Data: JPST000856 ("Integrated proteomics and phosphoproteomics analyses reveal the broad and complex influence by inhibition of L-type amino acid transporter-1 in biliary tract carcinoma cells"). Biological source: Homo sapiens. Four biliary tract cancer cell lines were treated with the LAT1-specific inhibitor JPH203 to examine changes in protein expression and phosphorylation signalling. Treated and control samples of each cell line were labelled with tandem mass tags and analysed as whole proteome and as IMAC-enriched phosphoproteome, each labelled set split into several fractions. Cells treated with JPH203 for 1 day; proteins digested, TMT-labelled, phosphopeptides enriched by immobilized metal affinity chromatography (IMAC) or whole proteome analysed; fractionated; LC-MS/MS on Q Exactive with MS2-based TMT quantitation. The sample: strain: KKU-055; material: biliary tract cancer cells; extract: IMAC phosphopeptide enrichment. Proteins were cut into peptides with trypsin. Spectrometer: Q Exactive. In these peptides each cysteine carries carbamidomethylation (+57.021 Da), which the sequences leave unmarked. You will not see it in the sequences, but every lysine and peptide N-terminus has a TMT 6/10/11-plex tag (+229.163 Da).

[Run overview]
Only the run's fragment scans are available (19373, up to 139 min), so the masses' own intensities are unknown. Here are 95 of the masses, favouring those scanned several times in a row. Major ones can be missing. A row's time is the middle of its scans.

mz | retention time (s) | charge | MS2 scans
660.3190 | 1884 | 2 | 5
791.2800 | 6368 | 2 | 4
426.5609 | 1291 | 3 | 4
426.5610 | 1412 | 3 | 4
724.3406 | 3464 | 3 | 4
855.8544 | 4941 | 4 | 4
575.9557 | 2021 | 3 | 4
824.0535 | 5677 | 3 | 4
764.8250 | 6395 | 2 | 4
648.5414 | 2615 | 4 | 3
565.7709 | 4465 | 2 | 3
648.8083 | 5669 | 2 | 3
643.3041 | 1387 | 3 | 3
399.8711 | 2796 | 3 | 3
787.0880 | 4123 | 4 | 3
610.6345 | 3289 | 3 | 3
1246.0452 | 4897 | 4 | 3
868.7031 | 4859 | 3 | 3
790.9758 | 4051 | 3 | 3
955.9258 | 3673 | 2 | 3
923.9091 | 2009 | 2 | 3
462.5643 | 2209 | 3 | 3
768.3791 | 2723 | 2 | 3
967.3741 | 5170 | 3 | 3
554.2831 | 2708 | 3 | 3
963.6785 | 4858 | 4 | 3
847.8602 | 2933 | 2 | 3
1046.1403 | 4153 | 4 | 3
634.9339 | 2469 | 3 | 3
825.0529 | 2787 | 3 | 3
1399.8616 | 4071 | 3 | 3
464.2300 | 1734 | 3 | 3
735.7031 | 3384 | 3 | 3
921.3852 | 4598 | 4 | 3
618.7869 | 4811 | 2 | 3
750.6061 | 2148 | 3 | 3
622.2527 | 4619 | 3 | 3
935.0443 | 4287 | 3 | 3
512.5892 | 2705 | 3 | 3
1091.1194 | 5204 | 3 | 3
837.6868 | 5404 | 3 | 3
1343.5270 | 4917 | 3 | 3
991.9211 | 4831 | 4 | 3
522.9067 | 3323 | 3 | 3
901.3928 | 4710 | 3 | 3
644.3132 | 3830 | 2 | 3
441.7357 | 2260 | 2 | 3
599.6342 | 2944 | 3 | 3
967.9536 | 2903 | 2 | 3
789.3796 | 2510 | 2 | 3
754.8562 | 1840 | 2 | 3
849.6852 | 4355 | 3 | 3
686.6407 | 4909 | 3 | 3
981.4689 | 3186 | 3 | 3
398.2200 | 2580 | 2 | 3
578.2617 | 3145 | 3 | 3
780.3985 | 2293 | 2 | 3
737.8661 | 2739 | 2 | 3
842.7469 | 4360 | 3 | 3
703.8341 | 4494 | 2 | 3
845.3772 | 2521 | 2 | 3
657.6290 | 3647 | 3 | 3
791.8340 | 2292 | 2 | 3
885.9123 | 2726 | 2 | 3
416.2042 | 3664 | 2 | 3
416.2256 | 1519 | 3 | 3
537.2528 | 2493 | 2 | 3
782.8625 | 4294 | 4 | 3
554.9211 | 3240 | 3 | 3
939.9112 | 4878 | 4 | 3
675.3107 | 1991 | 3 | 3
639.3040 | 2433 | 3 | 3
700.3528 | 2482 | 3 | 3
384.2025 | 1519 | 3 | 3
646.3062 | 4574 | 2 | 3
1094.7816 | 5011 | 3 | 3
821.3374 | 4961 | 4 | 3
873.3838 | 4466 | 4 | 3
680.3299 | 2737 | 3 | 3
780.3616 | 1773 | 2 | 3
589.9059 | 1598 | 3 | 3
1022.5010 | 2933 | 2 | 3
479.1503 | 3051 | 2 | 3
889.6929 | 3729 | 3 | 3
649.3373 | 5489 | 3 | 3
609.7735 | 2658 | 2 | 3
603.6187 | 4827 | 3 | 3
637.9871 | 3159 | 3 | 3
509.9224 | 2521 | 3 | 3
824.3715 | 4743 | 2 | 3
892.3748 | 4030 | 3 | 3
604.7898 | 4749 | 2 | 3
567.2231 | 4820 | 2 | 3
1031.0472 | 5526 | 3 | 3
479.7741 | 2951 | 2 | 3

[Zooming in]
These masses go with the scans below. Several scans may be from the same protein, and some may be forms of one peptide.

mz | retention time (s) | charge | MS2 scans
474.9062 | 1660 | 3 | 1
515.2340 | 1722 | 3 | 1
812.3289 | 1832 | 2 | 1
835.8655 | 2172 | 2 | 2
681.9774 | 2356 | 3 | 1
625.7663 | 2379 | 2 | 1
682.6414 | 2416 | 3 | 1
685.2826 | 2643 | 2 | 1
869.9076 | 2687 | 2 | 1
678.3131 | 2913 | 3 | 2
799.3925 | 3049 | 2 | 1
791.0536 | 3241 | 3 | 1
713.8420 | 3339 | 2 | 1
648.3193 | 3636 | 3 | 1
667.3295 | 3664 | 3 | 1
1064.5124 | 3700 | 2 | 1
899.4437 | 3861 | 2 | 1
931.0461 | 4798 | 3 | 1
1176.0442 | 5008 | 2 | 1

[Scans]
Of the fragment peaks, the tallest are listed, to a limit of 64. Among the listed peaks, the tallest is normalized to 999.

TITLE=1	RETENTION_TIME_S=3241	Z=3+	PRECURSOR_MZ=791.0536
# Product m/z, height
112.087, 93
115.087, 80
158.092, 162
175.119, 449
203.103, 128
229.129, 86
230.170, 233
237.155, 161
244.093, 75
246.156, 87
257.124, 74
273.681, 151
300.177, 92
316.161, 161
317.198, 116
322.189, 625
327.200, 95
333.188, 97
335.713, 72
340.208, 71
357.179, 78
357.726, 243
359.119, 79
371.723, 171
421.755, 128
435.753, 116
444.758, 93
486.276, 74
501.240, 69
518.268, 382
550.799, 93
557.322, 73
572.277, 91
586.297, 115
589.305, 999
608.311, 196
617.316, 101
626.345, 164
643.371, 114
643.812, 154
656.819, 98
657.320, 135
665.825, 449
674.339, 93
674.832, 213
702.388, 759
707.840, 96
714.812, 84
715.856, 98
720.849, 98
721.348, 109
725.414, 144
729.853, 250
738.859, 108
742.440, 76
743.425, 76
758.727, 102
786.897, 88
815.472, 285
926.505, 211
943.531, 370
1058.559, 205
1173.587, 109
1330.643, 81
Assignment: SRTS[+79.9663]VQTEDDQLIAGQSAR - 90%; or SRT[+79.9663]SVQTEDDQLIAGQSAR - 5%
From: Catenin alpha-1 (CTNNA1, P35221) (or a close relative)
Peak assignments (top candidate): y_1 +R (175.119); y_2 +A (246.156); y_3 +S (333.188); y_5 +GQ (518.268); y_6 +A (589.305); y_7 +I (702.388); y_8 +L (815.472); y_9 +Q (943.531); y_10 +D (1058.559); y_11 +D (1173.587); b_1 +S (317.198); b_2^2 +R (237.155); b_10^2 (714.812); y_1-NH3 (158.092); y_2-NH3 (229.129); y_3-NH3 (316.161); y_5-NH3 (501.240); y_6-NH3 (572.277); y_9-NH3 (926.505); b_3-NH3 (557.322); b_4-H3PO4 (643.371); b_4-H3PO4^2 (322.189); b_5-H3PO4 (742.440); b_5-H3PO4^2 (371.723); b_6-H3PO4^2 (435.753); b_7-H3PO4^2 (486.276); b_8-H3PO4^2 (550.799); b_9-H3PO4^2 (608.311); b_10-H3PO4 (1330.643); b_10-H3PO4^2 (665.825); b_11-H3PO4^2 (729.853); internal-DQ (244.093); internal-AGQ (257.124); internal-DQL (357.179); internal-DDQ (359.119); immonium R-NH3 (112.087); intact tag (230.170)

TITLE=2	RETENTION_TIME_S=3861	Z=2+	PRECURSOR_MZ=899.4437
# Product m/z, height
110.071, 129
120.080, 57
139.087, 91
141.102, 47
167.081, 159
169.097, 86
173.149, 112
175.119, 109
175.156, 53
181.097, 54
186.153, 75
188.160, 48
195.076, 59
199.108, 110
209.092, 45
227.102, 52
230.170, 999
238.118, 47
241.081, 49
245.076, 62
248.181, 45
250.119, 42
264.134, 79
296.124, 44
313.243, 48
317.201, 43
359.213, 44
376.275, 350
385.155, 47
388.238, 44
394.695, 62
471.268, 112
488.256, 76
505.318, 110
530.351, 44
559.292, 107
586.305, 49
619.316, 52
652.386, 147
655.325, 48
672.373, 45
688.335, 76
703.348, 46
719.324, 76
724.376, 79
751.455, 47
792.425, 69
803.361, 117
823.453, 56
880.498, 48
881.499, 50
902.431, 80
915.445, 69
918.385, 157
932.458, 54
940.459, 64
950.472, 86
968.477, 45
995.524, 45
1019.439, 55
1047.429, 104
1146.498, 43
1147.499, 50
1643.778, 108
Assignment: SRY[+79.9663]SDLDFEK - 90%; or SRYS[+79.9663]DLDFEK - 5%
From: Adhesion G protein-coupled receptor B3 (ADGRB3, O60242)
Peak assignments (top candidate): y_1 +K (376.275); y_2 +E (505.318); y_3 +F (652.386); y_5 +LD (880.498); y_6 +D (995.524); b_1 +S (317.201); b_4 +RY[+79.9663]S (803.361); b_5 +D (918.385); b_7 +LD (1146.498); a_3 (688.335); immonium F (120.080); intact tag (230.170); y_5 iso1 (881.499); b_7 iso1 (1147.499)

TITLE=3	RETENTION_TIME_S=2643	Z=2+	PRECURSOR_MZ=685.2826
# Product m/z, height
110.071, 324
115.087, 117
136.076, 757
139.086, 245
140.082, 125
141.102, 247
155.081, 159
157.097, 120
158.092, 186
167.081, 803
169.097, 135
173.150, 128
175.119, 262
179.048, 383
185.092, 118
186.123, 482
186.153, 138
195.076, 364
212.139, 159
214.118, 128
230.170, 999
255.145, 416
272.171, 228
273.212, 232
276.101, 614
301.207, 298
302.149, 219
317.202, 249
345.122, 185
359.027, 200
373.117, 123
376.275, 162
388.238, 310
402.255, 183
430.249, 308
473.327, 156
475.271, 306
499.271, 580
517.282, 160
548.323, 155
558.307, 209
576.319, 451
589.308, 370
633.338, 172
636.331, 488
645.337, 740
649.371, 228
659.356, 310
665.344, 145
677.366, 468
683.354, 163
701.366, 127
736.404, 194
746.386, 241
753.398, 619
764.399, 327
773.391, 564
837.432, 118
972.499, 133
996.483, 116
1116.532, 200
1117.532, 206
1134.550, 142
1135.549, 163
Assignment: SASTTSYS[+79.9663]PC - 99%
From: Isoform 2 of REST corepressor 3 (RCOR3, Q9P2K3-2)
Peak assignments: y_1 +C (179.048); y_2 +P (276.101); b_1 +S (317.202); b_2 +A (388.238); b_3 +S (475.271); b_4 +T (576.319); b_5 +T (677.366); b_6 +S (764.399); y_3-H3PO4 (345.122); b_4-H2O (558.307); b_5-H2O (659.356); b_6-H2O (746.386); b_8-H3PO4 (996.483); a_4 (548.323); a_5 (649.371); a_6 (736.404); immonium Y (136.076); intact tag (230.170)

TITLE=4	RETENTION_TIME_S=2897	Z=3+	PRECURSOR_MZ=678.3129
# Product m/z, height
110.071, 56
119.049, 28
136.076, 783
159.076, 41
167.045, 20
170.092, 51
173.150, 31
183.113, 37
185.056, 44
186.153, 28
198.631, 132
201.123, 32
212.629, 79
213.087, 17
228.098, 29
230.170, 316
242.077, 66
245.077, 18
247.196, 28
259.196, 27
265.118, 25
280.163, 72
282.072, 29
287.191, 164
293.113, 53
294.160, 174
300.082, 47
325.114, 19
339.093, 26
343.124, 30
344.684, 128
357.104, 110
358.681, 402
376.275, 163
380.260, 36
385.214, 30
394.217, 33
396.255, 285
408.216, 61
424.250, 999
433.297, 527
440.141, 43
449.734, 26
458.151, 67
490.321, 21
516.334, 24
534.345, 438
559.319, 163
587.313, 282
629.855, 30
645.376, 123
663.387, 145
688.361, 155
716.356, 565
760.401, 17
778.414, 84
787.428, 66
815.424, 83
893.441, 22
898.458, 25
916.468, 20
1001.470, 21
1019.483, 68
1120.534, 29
Assignment: GHYEVTGS[+79.9663]DDETGK - 70%; or GHYEVT[+79.9663]GSDDETGK - 25%
From: Neuroblast differentiation-associated protein AHNAK (AHNAK, Q09666)
Peak assignments (top candidate): y_1 +K (376.275); y_2 +G (433.297); y_3 +T (534.345); y_4 +E (663.387); y_5 +D (778.414); y_6 +D (893.441); b_1 +G (287.191); b_2 +H (424.250); b_2^2 (212.629); b_3 +Y (587.313); b_3^2 (294.160); b_4 +E (716.356); b_4^2 (358.681); b_5 +V (815.424); b_5^2 (408.216); b_6 +T (916.468); y_3-H2O (516.334); y_4-H2O (645.376); y_5-H2O (760.401); y_8-H3PO4 (1019.483); y_9-H3PO4 (1120.534); b_6-H2O (898.458); b_6-H2O^2 (449.734); a_1 (259.196); a_2 (396.255); a_3 (559.319); a_4 (688.361); a_5 (787.428); internal-TG (159.076); internal-VT-H2O (183.113); internal-VT (201.123); internal-DE (245.077); internal-YE-CO (265.118); internal-YE (293.113); immonium H (110.071); immonium Y (136.076); intact tag (230.170)

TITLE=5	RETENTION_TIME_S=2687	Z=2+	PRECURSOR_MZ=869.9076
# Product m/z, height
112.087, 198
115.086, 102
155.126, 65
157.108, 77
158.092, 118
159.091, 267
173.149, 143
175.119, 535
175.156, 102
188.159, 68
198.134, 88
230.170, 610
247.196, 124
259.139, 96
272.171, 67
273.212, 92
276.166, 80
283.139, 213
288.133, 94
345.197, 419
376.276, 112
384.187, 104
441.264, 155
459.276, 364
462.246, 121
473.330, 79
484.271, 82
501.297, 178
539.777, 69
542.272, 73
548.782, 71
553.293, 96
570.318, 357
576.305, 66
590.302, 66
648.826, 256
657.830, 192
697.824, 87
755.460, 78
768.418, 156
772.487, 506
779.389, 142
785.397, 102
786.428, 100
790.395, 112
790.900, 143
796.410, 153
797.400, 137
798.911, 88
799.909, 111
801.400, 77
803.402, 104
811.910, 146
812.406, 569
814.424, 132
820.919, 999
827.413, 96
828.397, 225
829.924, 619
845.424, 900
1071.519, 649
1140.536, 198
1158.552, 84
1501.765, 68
Assignment: DRS[+79.9663]PEPGQTWTR - 99%
From: Neuroblast differentiation-associated protein AHNAK (AHNAK, Q09666)
Peak assignments: y_1 +R (175.119); y_2 +T (276.166); y_3 +W (462.246); y_7 (845.424); y_9 +PE (1071.519); b_1 +D (345.197); b_2 +R (501.297); y_1-H2O (157.108); y_1-NH3 (158.092); y_2-NH3 (259.139); y_7-H2O (827.413); y_7-NH3 (828.397); y_10-H3PO4 (1140.536); y_11-H3PO4^2 (648.826); b_2-NH3 (484.271); b_3-H3PO4 (570.318); b_5-H3PO4 (796.410); b_8-H3PO4^2 (539.777); b_9-H3PO4^2 (590.302); prec-H3PO4^2 (820.919); internal-PGQ (283.139); internal-TW (288.133); internal-PGQT (384.187); immonium R-NH3 (112.087); immonium W (159.091); intact tag (230.170)

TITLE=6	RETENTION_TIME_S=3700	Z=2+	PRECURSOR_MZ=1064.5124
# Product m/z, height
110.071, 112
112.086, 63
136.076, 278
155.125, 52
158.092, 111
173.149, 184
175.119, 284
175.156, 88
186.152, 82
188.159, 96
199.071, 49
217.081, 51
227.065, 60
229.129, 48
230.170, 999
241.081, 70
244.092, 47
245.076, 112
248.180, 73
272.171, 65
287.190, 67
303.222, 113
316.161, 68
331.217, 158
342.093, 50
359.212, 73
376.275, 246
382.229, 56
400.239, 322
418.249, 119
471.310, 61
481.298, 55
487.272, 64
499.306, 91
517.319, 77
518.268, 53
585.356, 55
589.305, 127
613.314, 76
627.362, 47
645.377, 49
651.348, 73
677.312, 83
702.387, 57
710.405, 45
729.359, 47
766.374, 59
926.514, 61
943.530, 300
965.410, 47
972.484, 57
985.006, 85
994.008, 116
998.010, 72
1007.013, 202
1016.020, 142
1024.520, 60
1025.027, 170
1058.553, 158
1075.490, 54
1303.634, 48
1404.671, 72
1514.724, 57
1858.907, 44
Relative to scan 1, this peptide measures about 243.13 Da lighter. Recurring here: scan 1's y_1, y_5, y_6, y_7, y_9 and y_10.
Assignment: TSVQT[+79.9663]EDDQLIAGQSAR - 98%
From: Catenin alpha-1 (CTNNA1, P35221) (or a close relative)
Peak assignments: y_1 +R (175.119); y_5 (518.268); y_6 +A (589.305); y_7 +I (702.387); y_9 +QL (943.530); y_10 +D (1058.553); b_1 +T (331.217); b_2 +S (418.249); b_3 +V (517.319); b_4 +Q (645.377); y_1-NH3 (158.092); y_2-NH3 (229.129); y_3-NH3 (316.161); b_2-H2O (400.239); b_3-H2O (499.306); b_4-H2O (627.362); b_7-H3PO4 (972.484); a_1 (303.222); immonium R-NH3 (112.086); intact tag (230.170)

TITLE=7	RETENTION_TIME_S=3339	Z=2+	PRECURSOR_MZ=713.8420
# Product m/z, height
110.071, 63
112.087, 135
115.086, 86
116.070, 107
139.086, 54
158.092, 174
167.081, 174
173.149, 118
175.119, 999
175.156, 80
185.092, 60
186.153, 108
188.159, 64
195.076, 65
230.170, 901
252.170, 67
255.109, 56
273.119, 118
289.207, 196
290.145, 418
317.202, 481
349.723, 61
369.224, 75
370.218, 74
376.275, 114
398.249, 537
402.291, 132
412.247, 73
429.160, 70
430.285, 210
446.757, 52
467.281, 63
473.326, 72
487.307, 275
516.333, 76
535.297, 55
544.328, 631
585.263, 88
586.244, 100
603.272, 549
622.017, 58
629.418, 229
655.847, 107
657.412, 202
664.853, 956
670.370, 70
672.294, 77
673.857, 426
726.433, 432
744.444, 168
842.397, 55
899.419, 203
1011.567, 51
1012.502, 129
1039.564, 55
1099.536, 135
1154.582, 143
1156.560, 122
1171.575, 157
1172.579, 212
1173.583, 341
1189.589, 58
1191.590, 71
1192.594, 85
Assignment: SLGGIS[+79.9663]PSEDR - 99%
From: Unconventional myosin-IXa (MYO9A, B2RTY4)
Peak assignments: y_1 +R (175.119); y_2 +D (290.145); y_5 +PSE (603.272); b_1 +S (317.202); b_2 +L (430.285); b_3 +G (487.307); b_4 +G (544.328); b_5 +I (657.412); y_1-NH3 (158.092); y_2-NH3 (273.119); y_5-H2O (585.263); y_5-NH3 (586.244); y_6-H3PO4 (672.294); y_8-H3PO4 (842.397); y_9-H3PO4 (899.419); y_10-H3PO4 (1012.502); b_6-H3PO4 (726.433); b_9-H3PO4 (1039.564); b_10-H3PO4 (1154.582); a_1 (289.207); a_2 (402.291); a_4 (516.333); a_5 (629.418); prec-H3PO4^2 (664.853); internal-PS-H2O (167.081); internal-PS (185.092); internal-PSED (429.160); immonium R-NH3 (112.087); intact tag (230.170)

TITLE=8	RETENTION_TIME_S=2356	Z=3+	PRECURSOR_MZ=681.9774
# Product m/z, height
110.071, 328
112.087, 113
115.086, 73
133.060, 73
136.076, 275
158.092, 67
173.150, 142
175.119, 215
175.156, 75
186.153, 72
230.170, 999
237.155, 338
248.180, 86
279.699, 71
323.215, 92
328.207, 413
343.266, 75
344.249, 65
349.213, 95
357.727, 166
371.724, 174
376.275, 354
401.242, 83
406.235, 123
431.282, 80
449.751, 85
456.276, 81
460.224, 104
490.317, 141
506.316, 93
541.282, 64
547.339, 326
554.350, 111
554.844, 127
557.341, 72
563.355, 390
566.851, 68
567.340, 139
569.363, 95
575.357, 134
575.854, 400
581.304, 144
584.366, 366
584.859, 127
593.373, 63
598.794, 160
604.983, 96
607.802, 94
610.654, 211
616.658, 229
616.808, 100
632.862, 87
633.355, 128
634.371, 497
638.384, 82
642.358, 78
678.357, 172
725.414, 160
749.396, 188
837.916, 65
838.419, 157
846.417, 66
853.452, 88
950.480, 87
Assignment: SRLS[+79.9663]SSS[+79.9663]SNDSGNK - 40%; or SRLS[+79.9663]SS[+79.9663]SSNDSGNK - 40%; or SRLS[+79.9663]SSSS[+79.9663]NDSGNK - 10%
From: Neuroblast differentiation-associated protein AHNAK (AHNAK, Q09666)
Peak assignments (top candidate): y_1 +K (376.275); y_2 +N (490.317); y_3 +G (547.339); y_4 +S (634.371); y_5 +D (749.396); y_7 +SN (950.480); b_2^2 +SR (237.155); y_6-NH3 (846.417); b_2-NH3 (456.276); b_3-NH3 (569.363); b_4-H3PO4^2 (328.207); b_5-H3PO4^2 (371.724); immonium R-NH3 (112.087); intact tag (230.170)

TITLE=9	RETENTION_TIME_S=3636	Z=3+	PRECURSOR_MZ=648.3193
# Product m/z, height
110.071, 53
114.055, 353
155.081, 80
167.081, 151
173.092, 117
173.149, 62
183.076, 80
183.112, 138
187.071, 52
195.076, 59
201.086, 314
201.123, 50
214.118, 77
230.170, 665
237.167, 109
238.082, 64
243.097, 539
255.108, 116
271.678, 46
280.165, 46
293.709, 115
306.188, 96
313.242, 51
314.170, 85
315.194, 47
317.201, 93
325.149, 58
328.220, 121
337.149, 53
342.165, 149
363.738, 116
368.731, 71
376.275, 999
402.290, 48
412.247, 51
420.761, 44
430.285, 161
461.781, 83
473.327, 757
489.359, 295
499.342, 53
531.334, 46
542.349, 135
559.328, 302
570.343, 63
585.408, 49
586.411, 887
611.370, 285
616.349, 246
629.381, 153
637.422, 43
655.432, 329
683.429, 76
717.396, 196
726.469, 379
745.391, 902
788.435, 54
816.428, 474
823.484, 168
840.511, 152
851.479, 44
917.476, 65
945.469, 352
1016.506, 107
Assignment: SLEGEAEAEASS[+79.9663]PK - 98%
From: Neuroblast differentiation-associated protein AHNAK (AHNAK, Q09666)
Peak assignments: y_1 +K (376.275); y_2 +P (473.327); y_2^2 (237.167); b_1 +S (317.201); b_2 +L (430.285); b_3 +E (559.328); b_4 +G (616.349); b_5 +E (745.391); b_6 +A (816.428); b_7 +E (945.469); b_8 +A (1016.506); y_3-H3PO4 (542.349); y_3-H3PO4^2 (271.678); y_4-H3PO4 (629.381); y_4-H3PO4^2 (315.194); a_2 (402.290); a_3 (531.334); a_5 (717.396); a_6 (788.435); a_7 (917.476); internal-EA-CO (173.092); internal-EA-H2O (183.076); internal-EG (187.071); internal-EA (201.086); intact tag (230.170)

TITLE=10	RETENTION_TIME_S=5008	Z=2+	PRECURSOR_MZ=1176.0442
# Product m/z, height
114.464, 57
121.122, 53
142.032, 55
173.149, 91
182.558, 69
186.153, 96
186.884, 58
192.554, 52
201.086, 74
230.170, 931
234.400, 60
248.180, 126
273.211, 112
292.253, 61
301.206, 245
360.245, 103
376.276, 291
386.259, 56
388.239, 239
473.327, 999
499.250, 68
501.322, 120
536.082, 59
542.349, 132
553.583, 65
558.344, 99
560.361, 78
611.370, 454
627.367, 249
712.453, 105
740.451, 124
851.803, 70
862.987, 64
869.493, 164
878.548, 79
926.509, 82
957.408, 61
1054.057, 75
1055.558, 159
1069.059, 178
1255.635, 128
Assignment: ASLGS[+79.9663]LEGEAEAEASS[+79.9663]PK - 65%; or ASLGS[+79.9663]LEGEAEAEAS[+79.9663]SPK - 30%
From: Neuroblast differentiation-associated protein AHNAK (AHNAK, Q09666)
Peak assignments (top candidate): y_1 +K (376.276); y_2 +P (473.327); b_1 +A (301.206); b_2 +S (388.239); b_3 +L (501.322); b_4 +G (558.344); y_3-H3PO4 (542.349); b_5-H3PO4 (627.367); b_6-H3PO4 (740.451); b_7-H3PO4 (869.493); b_8-H3PO4 (926.509); b_9-H3PO4 (1055.558); b_11-H3PO4 (1255.635); a_1 (273.211); a_2 (360.245); internal-EA (201.086); intact tag (230.170)

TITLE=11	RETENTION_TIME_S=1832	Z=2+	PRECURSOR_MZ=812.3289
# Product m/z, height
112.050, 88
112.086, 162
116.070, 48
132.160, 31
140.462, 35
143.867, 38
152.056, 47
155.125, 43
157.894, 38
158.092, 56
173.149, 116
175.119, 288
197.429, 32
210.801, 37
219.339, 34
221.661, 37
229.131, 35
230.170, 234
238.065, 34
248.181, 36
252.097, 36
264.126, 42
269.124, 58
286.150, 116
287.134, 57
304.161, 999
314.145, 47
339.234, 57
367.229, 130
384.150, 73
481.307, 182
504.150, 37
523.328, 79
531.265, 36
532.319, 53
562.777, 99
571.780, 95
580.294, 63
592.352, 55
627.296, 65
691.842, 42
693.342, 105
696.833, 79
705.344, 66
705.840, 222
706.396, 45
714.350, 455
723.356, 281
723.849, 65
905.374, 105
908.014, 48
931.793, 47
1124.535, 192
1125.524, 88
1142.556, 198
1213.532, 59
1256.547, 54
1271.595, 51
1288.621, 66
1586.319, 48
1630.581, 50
Assignment: HRS[+79.9663]NS[+79.9663]FSDER - 60%; or HRS[+79.9663]NSFS[+79.9663]DER - 35%
From: Neuroblast differentiation-associated protein AHNAK (AHNAK, Q09666)
Peak assignments (top candidate): y_1 +R (175.119); y_2 +E (304.161); b_1 +H (367.229); b_2 +R (523.328); y_1-NH3 (158.092); y_2-H2O (286.150); y_2-NH3 (287.134); b_3-H3PO4 (592.352); b_4-H3PO4 (706.396); a_1 (339.234); immonium R-NH3 (112.086); intact tag (230.170)

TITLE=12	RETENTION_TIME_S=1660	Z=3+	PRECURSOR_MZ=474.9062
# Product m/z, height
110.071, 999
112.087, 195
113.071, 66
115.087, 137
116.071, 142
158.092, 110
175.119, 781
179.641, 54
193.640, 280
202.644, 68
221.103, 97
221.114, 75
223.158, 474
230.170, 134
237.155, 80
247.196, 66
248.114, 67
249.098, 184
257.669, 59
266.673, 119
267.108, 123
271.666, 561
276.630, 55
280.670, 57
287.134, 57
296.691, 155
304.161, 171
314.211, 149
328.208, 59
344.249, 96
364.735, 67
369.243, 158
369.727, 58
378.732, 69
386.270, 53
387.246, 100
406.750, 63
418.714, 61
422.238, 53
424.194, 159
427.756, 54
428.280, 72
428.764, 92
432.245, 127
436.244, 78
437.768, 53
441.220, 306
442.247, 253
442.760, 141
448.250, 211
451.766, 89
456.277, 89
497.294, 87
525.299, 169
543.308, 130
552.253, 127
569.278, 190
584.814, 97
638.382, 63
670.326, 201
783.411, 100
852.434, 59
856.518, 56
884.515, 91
Assignment: RSS[+79.9663]LTQHER - 98%
From: Zinc finger protein 90 homolog (ZFP90, Q8TF47)
Peak assignments: y_1 +R (175.119); y_2 +E (304.161); y_3 +H (441.220); y_3^2 (221.114); y_4 +Q (569.278); y_5 +T (670.326); y_6 +L (783.411); b_1 +R (386.270); b_1^2 (193.640); b_2^2 +S (237.155); y_1-NH3 (158.092); y_2-NH3 (287.134); y_3-NH3 (424.194); y_4-NH3 (552.253); y_4-NH3^2 (276.630); y_7-H3PO4 (852.434); b_2-NH3 (456.277); b_3-H3PO4^2 (271.666); b_4-H3PO4^2 (328.208); b_5-H3PO4^2 (378.732); b_5-H2O^2 (418.714); b_6-H3PO4 (884.515); b_6-H3PO4^2 (442.760); prec-H3PO4^3 (442.247); internal-HE-H2O (249.098); internal-HE (267.108); immonium H (110.071); immonium R-NH3 (112.087); intact tag (230.170)

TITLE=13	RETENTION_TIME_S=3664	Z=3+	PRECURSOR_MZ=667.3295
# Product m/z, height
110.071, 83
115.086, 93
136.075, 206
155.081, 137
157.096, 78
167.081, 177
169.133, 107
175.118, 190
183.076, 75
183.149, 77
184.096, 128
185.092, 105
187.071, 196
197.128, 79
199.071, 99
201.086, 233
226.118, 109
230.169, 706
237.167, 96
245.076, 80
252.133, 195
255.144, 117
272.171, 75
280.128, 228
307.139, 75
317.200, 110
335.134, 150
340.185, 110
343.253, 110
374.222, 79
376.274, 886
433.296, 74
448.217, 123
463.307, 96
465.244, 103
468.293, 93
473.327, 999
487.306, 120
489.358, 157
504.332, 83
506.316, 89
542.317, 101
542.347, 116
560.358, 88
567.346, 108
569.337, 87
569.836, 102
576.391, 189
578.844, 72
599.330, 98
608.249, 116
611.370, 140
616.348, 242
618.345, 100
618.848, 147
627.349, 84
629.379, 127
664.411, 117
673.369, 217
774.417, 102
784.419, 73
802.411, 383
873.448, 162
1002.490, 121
Relative to scan 9, this peptide measures about 57.03 Da heavier. The peaks in common include scan 9's y_1, y_2 and y_2^2. Moved by the same mass: that scan's b_1 to 374.222 (b_2 here), b_2 to 487.306 (b_3 here), b_3 to 616.348 (b_4 here), b_4 to 673.369 (b_5 here), b_5 to 802.411 (b_6 here).
Assignment: GSLEGEAEAEAS[+79.9663]SPK - 60%; or GSLEGEAEAEASS[+79.9663]PK - 35%
From: Neuroblast differentiation-associated protein AHNAK (AHNAK, Q09666)
Peak assignments (top candidate): y_1 +K (376.274); y_2 +P (473.327); y_2^2 (237.167); y_3 +S (560.358); b_2 +GS (374.222); b_3 +L (487.306); b_4 +E (616.348); b_5 +G (673.369); b_6 +E (802.411); b_7 +A (873.448); b_8 +E (1002.490); y_3-H2O (542.347); y_3-NH3^2 (272.171); y_4-H3PO4 (629.379); a_6 (774.417); intact tag (230.169)

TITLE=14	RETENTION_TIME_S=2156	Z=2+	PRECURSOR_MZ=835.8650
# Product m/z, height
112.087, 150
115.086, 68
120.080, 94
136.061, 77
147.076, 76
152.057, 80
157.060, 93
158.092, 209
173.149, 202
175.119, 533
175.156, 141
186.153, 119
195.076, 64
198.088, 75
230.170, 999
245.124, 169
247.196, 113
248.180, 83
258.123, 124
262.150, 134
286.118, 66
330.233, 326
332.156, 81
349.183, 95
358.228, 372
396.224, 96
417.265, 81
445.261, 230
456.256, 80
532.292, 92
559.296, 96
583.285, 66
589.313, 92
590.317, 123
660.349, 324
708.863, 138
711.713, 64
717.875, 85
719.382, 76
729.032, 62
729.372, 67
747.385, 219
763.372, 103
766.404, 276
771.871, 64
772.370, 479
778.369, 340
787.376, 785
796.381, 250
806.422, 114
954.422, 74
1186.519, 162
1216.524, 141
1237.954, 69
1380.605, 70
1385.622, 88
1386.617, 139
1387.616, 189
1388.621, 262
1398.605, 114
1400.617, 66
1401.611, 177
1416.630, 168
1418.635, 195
Assignment: QSSGASS[+79.9663]SSFSSSR - 35%; or QSSGASSS[+79.9663]SFSSSR - 30%; or QSSGASSSS[+79.9663]FSSSR - 25%
From: ATP-dependent RNA helicase DDX3X (DDX3X, O00571)
Peak assignments (top candidate): y_1 +R (175.119); y_2 +S (262.150); y_3 +S (349.183); y_5 +FS (583.285); b_1 +Q (358.228); b_2 +S (445.261); b_3 +S (532.292); b_4 +G (589.313); b_5 +A (660.349); b_6 +S (747.385); y_1-NH3 (158.092); y_2-NH3 (245.124); y_3-NH3 (332.156); b_6-H2O (729.372); a_1 (330.233); a_2 (417.265); immonium R-NH3 (112.087); immonium F (120.080); intact tag (230.170)

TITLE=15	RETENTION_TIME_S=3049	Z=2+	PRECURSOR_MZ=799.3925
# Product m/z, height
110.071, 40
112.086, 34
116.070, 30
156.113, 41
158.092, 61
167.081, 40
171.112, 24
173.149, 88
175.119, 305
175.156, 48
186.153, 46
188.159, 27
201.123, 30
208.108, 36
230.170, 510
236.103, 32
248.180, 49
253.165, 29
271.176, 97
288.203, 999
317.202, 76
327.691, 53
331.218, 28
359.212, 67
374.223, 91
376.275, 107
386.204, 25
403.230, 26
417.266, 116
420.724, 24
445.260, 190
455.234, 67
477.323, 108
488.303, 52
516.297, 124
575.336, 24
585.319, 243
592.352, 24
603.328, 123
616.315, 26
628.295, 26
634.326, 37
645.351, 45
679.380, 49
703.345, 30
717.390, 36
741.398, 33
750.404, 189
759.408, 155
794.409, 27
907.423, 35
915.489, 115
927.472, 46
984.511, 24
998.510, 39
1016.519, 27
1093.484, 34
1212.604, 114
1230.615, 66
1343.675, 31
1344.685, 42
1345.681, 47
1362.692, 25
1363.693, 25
Assignment: SGAAS[+79.9663]PTGSAVDIR - 80%; or SGAASPT[+79.9663]GSAVDIR - 15%
From: Neuroblast differentiation-associated protein AHNAK (AHNAK, Q09666)
Peak assignments (top candidate): y_1 +R (175.119); y_2 +I (288.203); y_3 +D (403.230); y_7 (717.390); y_9 +PT (915.489); b_1 +S (317.202); b_2 +G (374.223); b_3 +A (445.260); b_4 +A (516.297); y_1-NH3 (158.092); y_2-NH3 (271.176); y_3-NH3 (386.204); y_10-H3PO4 (984.511); b_5-H3PO4 (585.319); b_9-H3PO4 (927.472); b_10-H3PO4 (998.510); b_12-H3PO4 (1212.604); a_3 (417.266); a_4 (488.303); prec-H3PO4^2 (750.404); internal-AV (171.112); immonium R-NH3 (112.086); intact tag (230.170)

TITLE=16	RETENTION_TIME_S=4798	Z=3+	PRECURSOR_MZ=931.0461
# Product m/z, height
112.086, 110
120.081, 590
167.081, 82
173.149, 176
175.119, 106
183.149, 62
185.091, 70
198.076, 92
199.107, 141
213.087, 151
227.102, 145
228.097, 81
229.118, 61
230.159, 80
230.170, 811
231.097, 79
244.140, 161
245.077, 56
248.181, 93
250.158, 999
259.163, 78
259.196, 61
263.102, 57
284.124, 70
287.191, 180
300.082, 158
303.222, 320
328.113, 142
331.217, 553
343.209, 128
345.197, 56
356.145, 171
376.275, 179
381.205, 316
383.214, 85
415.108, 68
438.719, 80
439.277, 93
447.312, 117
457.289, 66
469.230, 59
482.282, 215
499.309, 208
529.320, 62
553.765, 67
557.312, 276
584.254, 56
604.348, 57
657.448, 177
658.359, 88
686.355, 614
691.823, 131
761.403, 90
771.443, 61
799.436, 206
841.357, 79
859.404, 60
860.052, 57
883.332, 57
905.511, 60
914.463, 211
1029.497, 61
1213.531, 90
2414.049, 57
Assignment: TPEELDDS[+79.9663]DFETEDFDVRS[+79.9663]R - 99%
From: Catenin alpha-1 (CTNNA1, P35221)
Peak assignments: y_1 +R (175.119); b_1 +T (331.217); b_3 +PE (557.312); b_4 +E (686.355); b_5 +L (799.436); b_6 +D (914.463); b_7 +D (1029.497); y_2-H3PO4 (244.140); y_4-H3PO4 (499.309); y_4-H3PO4^2 (250.158); y_6-H3PO4 (761.403); y_6-H3PO4^2 (381.205); y_7-H3PO4^2 (438.719); y_9-H3PO4^2 (553.765); y_11-H3PO4^2 (691.823); b_9-H3PO4 (1213.531); a_1 (303.222); a_3 (529.320); a_4 (658.359); a_5 (771.443); internal-PE-CO (199.107); internal-ET-H2O (213.087); internal-PE (227.102); internal-LD (229.118); internal-ET (231.097); internal-ED (245.077); internal-DF (263.102); internal-PEE (356.145); internal-PEEL (469.230); internal-PEELD (584.254); immonium R-NH3 (112.086); immonium F (120.081); intact tag (230.170)

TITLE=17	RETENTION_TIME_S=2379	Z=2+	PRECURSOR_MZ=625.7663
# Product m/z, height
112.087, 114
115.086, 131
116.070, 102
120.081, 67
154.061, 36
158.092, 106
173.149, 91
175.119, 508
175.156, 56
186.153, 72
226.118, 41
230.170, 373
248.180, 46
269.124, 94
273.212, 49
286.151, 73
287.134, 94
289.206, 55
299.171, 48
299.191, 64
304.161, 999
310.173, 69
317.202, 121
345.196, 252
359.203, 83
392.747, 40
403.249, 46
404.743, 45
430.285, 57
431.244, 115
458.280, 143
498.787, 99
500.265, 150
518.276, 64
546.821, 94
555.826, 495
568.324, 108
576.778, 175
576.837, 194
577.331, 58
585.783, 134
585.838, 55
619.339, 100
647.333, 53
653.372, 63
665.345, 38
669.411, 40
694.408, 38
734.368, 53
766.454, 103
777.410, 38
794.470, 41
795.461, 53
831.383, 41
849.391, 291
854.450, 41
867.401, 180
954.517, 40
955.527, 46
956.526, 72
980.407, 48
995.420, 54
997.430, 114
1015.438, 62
Assignment: SNSFS[+79.9663]DER - 70%; or SNS[+79.9663]FSDER - 25%
From: Neuroblast differentiation-associated protein AHNAK (AHNAK, Q09666)
Peak assignments (top candidate): y_1 +R (175.119); y_2 +E (304.161); b_1 +S (317.202); b_2 +N (431.244); b_3 +S (518.276); b_4 +F (665.345); y_1-NH3 (158.092); y_2-H2O (286.151); y_2-NH3 (287.134); b_3-H2O (500.265); b_4-H2O (647.333); b_5-H3PO4 (734.368); b_6-H3PO4 (849.391); a_1 (289.206); a_2 (403.249); prec-H3PO4^2 (576.778); immonium R-NH3 (112.087); immonium F (120.081); intact tag (230.170)

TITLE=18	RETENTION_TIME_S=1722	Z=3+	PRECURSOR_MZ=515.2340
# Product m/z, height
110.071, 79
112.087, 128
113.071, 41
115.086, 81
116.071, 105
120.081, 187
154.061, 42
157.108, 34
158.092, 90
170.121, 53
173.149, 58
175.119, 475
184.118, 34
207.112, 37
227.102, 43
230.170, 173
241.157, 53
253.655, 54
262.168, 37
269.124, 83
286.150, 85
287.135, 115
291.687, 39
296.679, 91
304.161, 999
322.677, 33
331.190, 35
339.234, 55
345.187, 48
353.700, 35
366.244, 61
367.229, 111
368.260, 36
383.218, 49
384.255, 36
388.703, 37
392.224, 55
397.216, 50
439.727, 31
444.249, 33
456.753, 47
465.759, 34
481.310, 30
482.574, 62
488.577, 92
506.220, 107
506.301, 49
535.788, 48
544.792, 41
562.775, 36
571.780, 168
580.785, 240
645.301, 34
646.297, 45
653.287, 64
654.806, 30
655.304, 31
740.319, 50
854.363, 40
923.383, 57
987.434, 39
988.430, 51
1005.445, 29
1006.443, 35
Assignment: HRS[+79.9663]NSFSDER - 99%
From: Neuroblast differentiation-associated protein AHNAK (AHNAK, Q09666)
Peak assignments: y_1 +R (175.119); y_2 +E (304.161); y_4 +SD (506.220); y_5 +F (653.287); y_6 +S (740.319); y_7 +N (854.363); b_1 +H (367.229); b_1^2 (184.118); b_2^2 +R (262.168); y_1-H2O (157.108); y_1-NH3 (158.092); y_2-H2O (286.150); y_2-NH3 (287.135); y_8-H3PO4 (923.383); b_2-NH3 (506.301); b_2-NH3^2 (253.655); b_3-H3PO4^2 (296.679); b_4-H3PO4^2 (353.700); b_5-H3PO4^2 (397.216); b_8-H3PO4^2 (571.780); a_1 (339.234); prec-H3PO4^3 (482.574); immonium H (110.071); immonium R-NH3 (112.087); immonium F (120.081); intact tag (230.170)

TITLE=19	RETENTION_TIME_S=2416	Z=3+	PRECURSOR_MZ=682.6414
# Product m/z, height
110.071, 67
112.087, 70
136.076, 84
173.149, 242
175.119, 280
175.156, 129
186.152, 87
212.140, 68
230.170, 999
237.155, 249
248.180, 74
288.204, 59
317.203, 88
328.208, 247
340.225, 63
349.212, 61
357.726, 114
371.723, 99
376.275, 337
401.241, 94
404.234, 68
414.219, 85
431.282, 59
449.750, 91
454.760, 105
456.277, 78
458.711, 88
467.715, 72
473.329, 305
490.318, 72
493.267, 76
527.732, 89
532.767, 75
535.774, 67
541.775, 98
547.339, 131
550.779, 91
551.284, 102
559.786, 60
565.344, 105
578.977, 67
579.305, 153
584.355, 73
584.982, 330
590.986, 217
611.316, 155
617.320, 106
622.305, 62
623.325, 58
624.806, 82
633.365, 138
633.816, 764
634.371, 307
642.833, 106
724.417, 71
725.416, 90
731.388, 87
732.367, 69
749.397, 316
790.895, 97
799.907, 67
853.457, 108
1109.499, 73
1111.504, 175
Assignment: SRLS[+79.9663]SS[+79.9663]SSNDSGNK at M+2 - 30%; or SRLS[+79.9663]SSS[+79.9663]SNDSGNK at M+2 - 30%; or SRLS[+79.9663]SSSS[+79.9663]NDSGNK at M+2 - 25%; or anything else - 15%
From: Neuroblast differentiation-associated protein AHNAK (AHNAK, Q09666)
Peak assignments (top candidate): y_1 +K (376.275); y_2 +N (490.318); y_3 +G (547.339); y_4 +S (634.371); y_5 +D (749.397); b_1 +S (317.203); b_2^2 +R (237.155); y_5-H2O (731.388); y_5-NH3 (732.367); b_2-NH3 (456.277); b_4-H3PO4^2 (328.208); b_5-H3PO4^2 (371.723); immonium R-NH3 (112.087); intact tag (230.170)

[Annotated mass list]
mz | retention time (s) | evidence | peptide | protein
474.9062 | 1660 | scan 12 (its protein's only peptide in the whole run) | RSS[+79.9663]LTQHER | ZFP90 (rests on one peptide)
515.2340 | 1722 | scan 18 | HRS[+79.9663]NSFSDER | AHNAK
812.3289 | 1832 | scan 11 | HRS[+79.9663]NS[+79.9663]FSDER (site uncertain) | AHNAK
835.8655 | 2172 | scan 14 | QSSGASS[+79.9663]SSFSSSR (site uncertain) | DDX3X
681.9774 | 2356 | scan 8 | SRLS[+79.9663]SSS[+79.9663]SNDSGNK (site uncertain) | AHNAK
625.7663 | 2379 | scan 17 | SNSFS[+79.9663]DER (site uncertain) | AHNAK
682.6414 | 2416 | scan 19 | SRLS[+79.9663]SS[+79.9663]SSNDSGNK at M+2 (site uncertain) | AHNAK
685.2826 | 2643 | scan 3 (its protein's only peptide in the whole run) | SASTTSYS[+79.9663]PC | RCOR3 (rests on one peptide)
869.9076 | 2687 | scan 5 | DRS[+79.9663]PEPGQTWTR | AHNAK
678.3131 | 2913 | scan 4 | GHYEVTGS[+79.9663]DDETGK (site uncertain) | AHNAK
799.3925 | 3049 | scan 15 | SGAAS[+79.9663]PTGSAVDIR (site uncertain) | AHNAK
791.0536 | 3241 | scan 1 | SRTS[+79.9663]VQTEDDQLIAGQSAR (site uncertain) | CTNNA1 (or a close relative)
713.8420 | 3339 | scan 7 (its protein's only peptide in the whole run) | SLGGIS[+79.9663]PSEDR | MYO9A (rests on one peptide)
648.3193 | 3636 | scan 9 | SLEGEAEAEASS[+79.9663]PK | AHNAK
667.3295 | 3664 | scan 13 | GSLEGEAEAEAS[+79.9663]SPK (site uncertain) | AHNAK
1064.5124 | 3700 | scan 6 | TSVQT[+79.9663]EDDQLIAGQSAR | CTNNA1 (or a close relative)
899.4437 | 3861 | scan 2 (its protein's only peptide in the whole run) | SRY[+79.9663]SDLDFEK (site uncertain) | ADGRB3 (rests on one peptide)
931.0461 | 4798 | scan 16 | TPEELDDS[+79.9663]DFETEDFDVRS[+79.9663]R | CTNNA1
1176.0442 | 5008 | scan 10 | ASLGS[+79.9663]LEGEAEAEASS[+79.9663]PK (site uncertain) | AHNAK

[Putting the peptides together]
- Scans 1, 6 and 16: 3 peptides of Catenin alpha-1 (CTNNA1, P35221). These scans cover residues 634-670 of its 906 residues. 2 of the peptides could also come from a close relative.
- Scans 4, 5, 8, 9, 10, 11, 13, 15, 17, 18 and 19: 9 peptides of Neuroblast differentiation-associated protein AHNAK (AHNAK, Q09666). These scans cover residues 91-102, 212-225, 5748-5765, 5778-5787, 5834-5847 and 5860-5873 of its 5890 residues.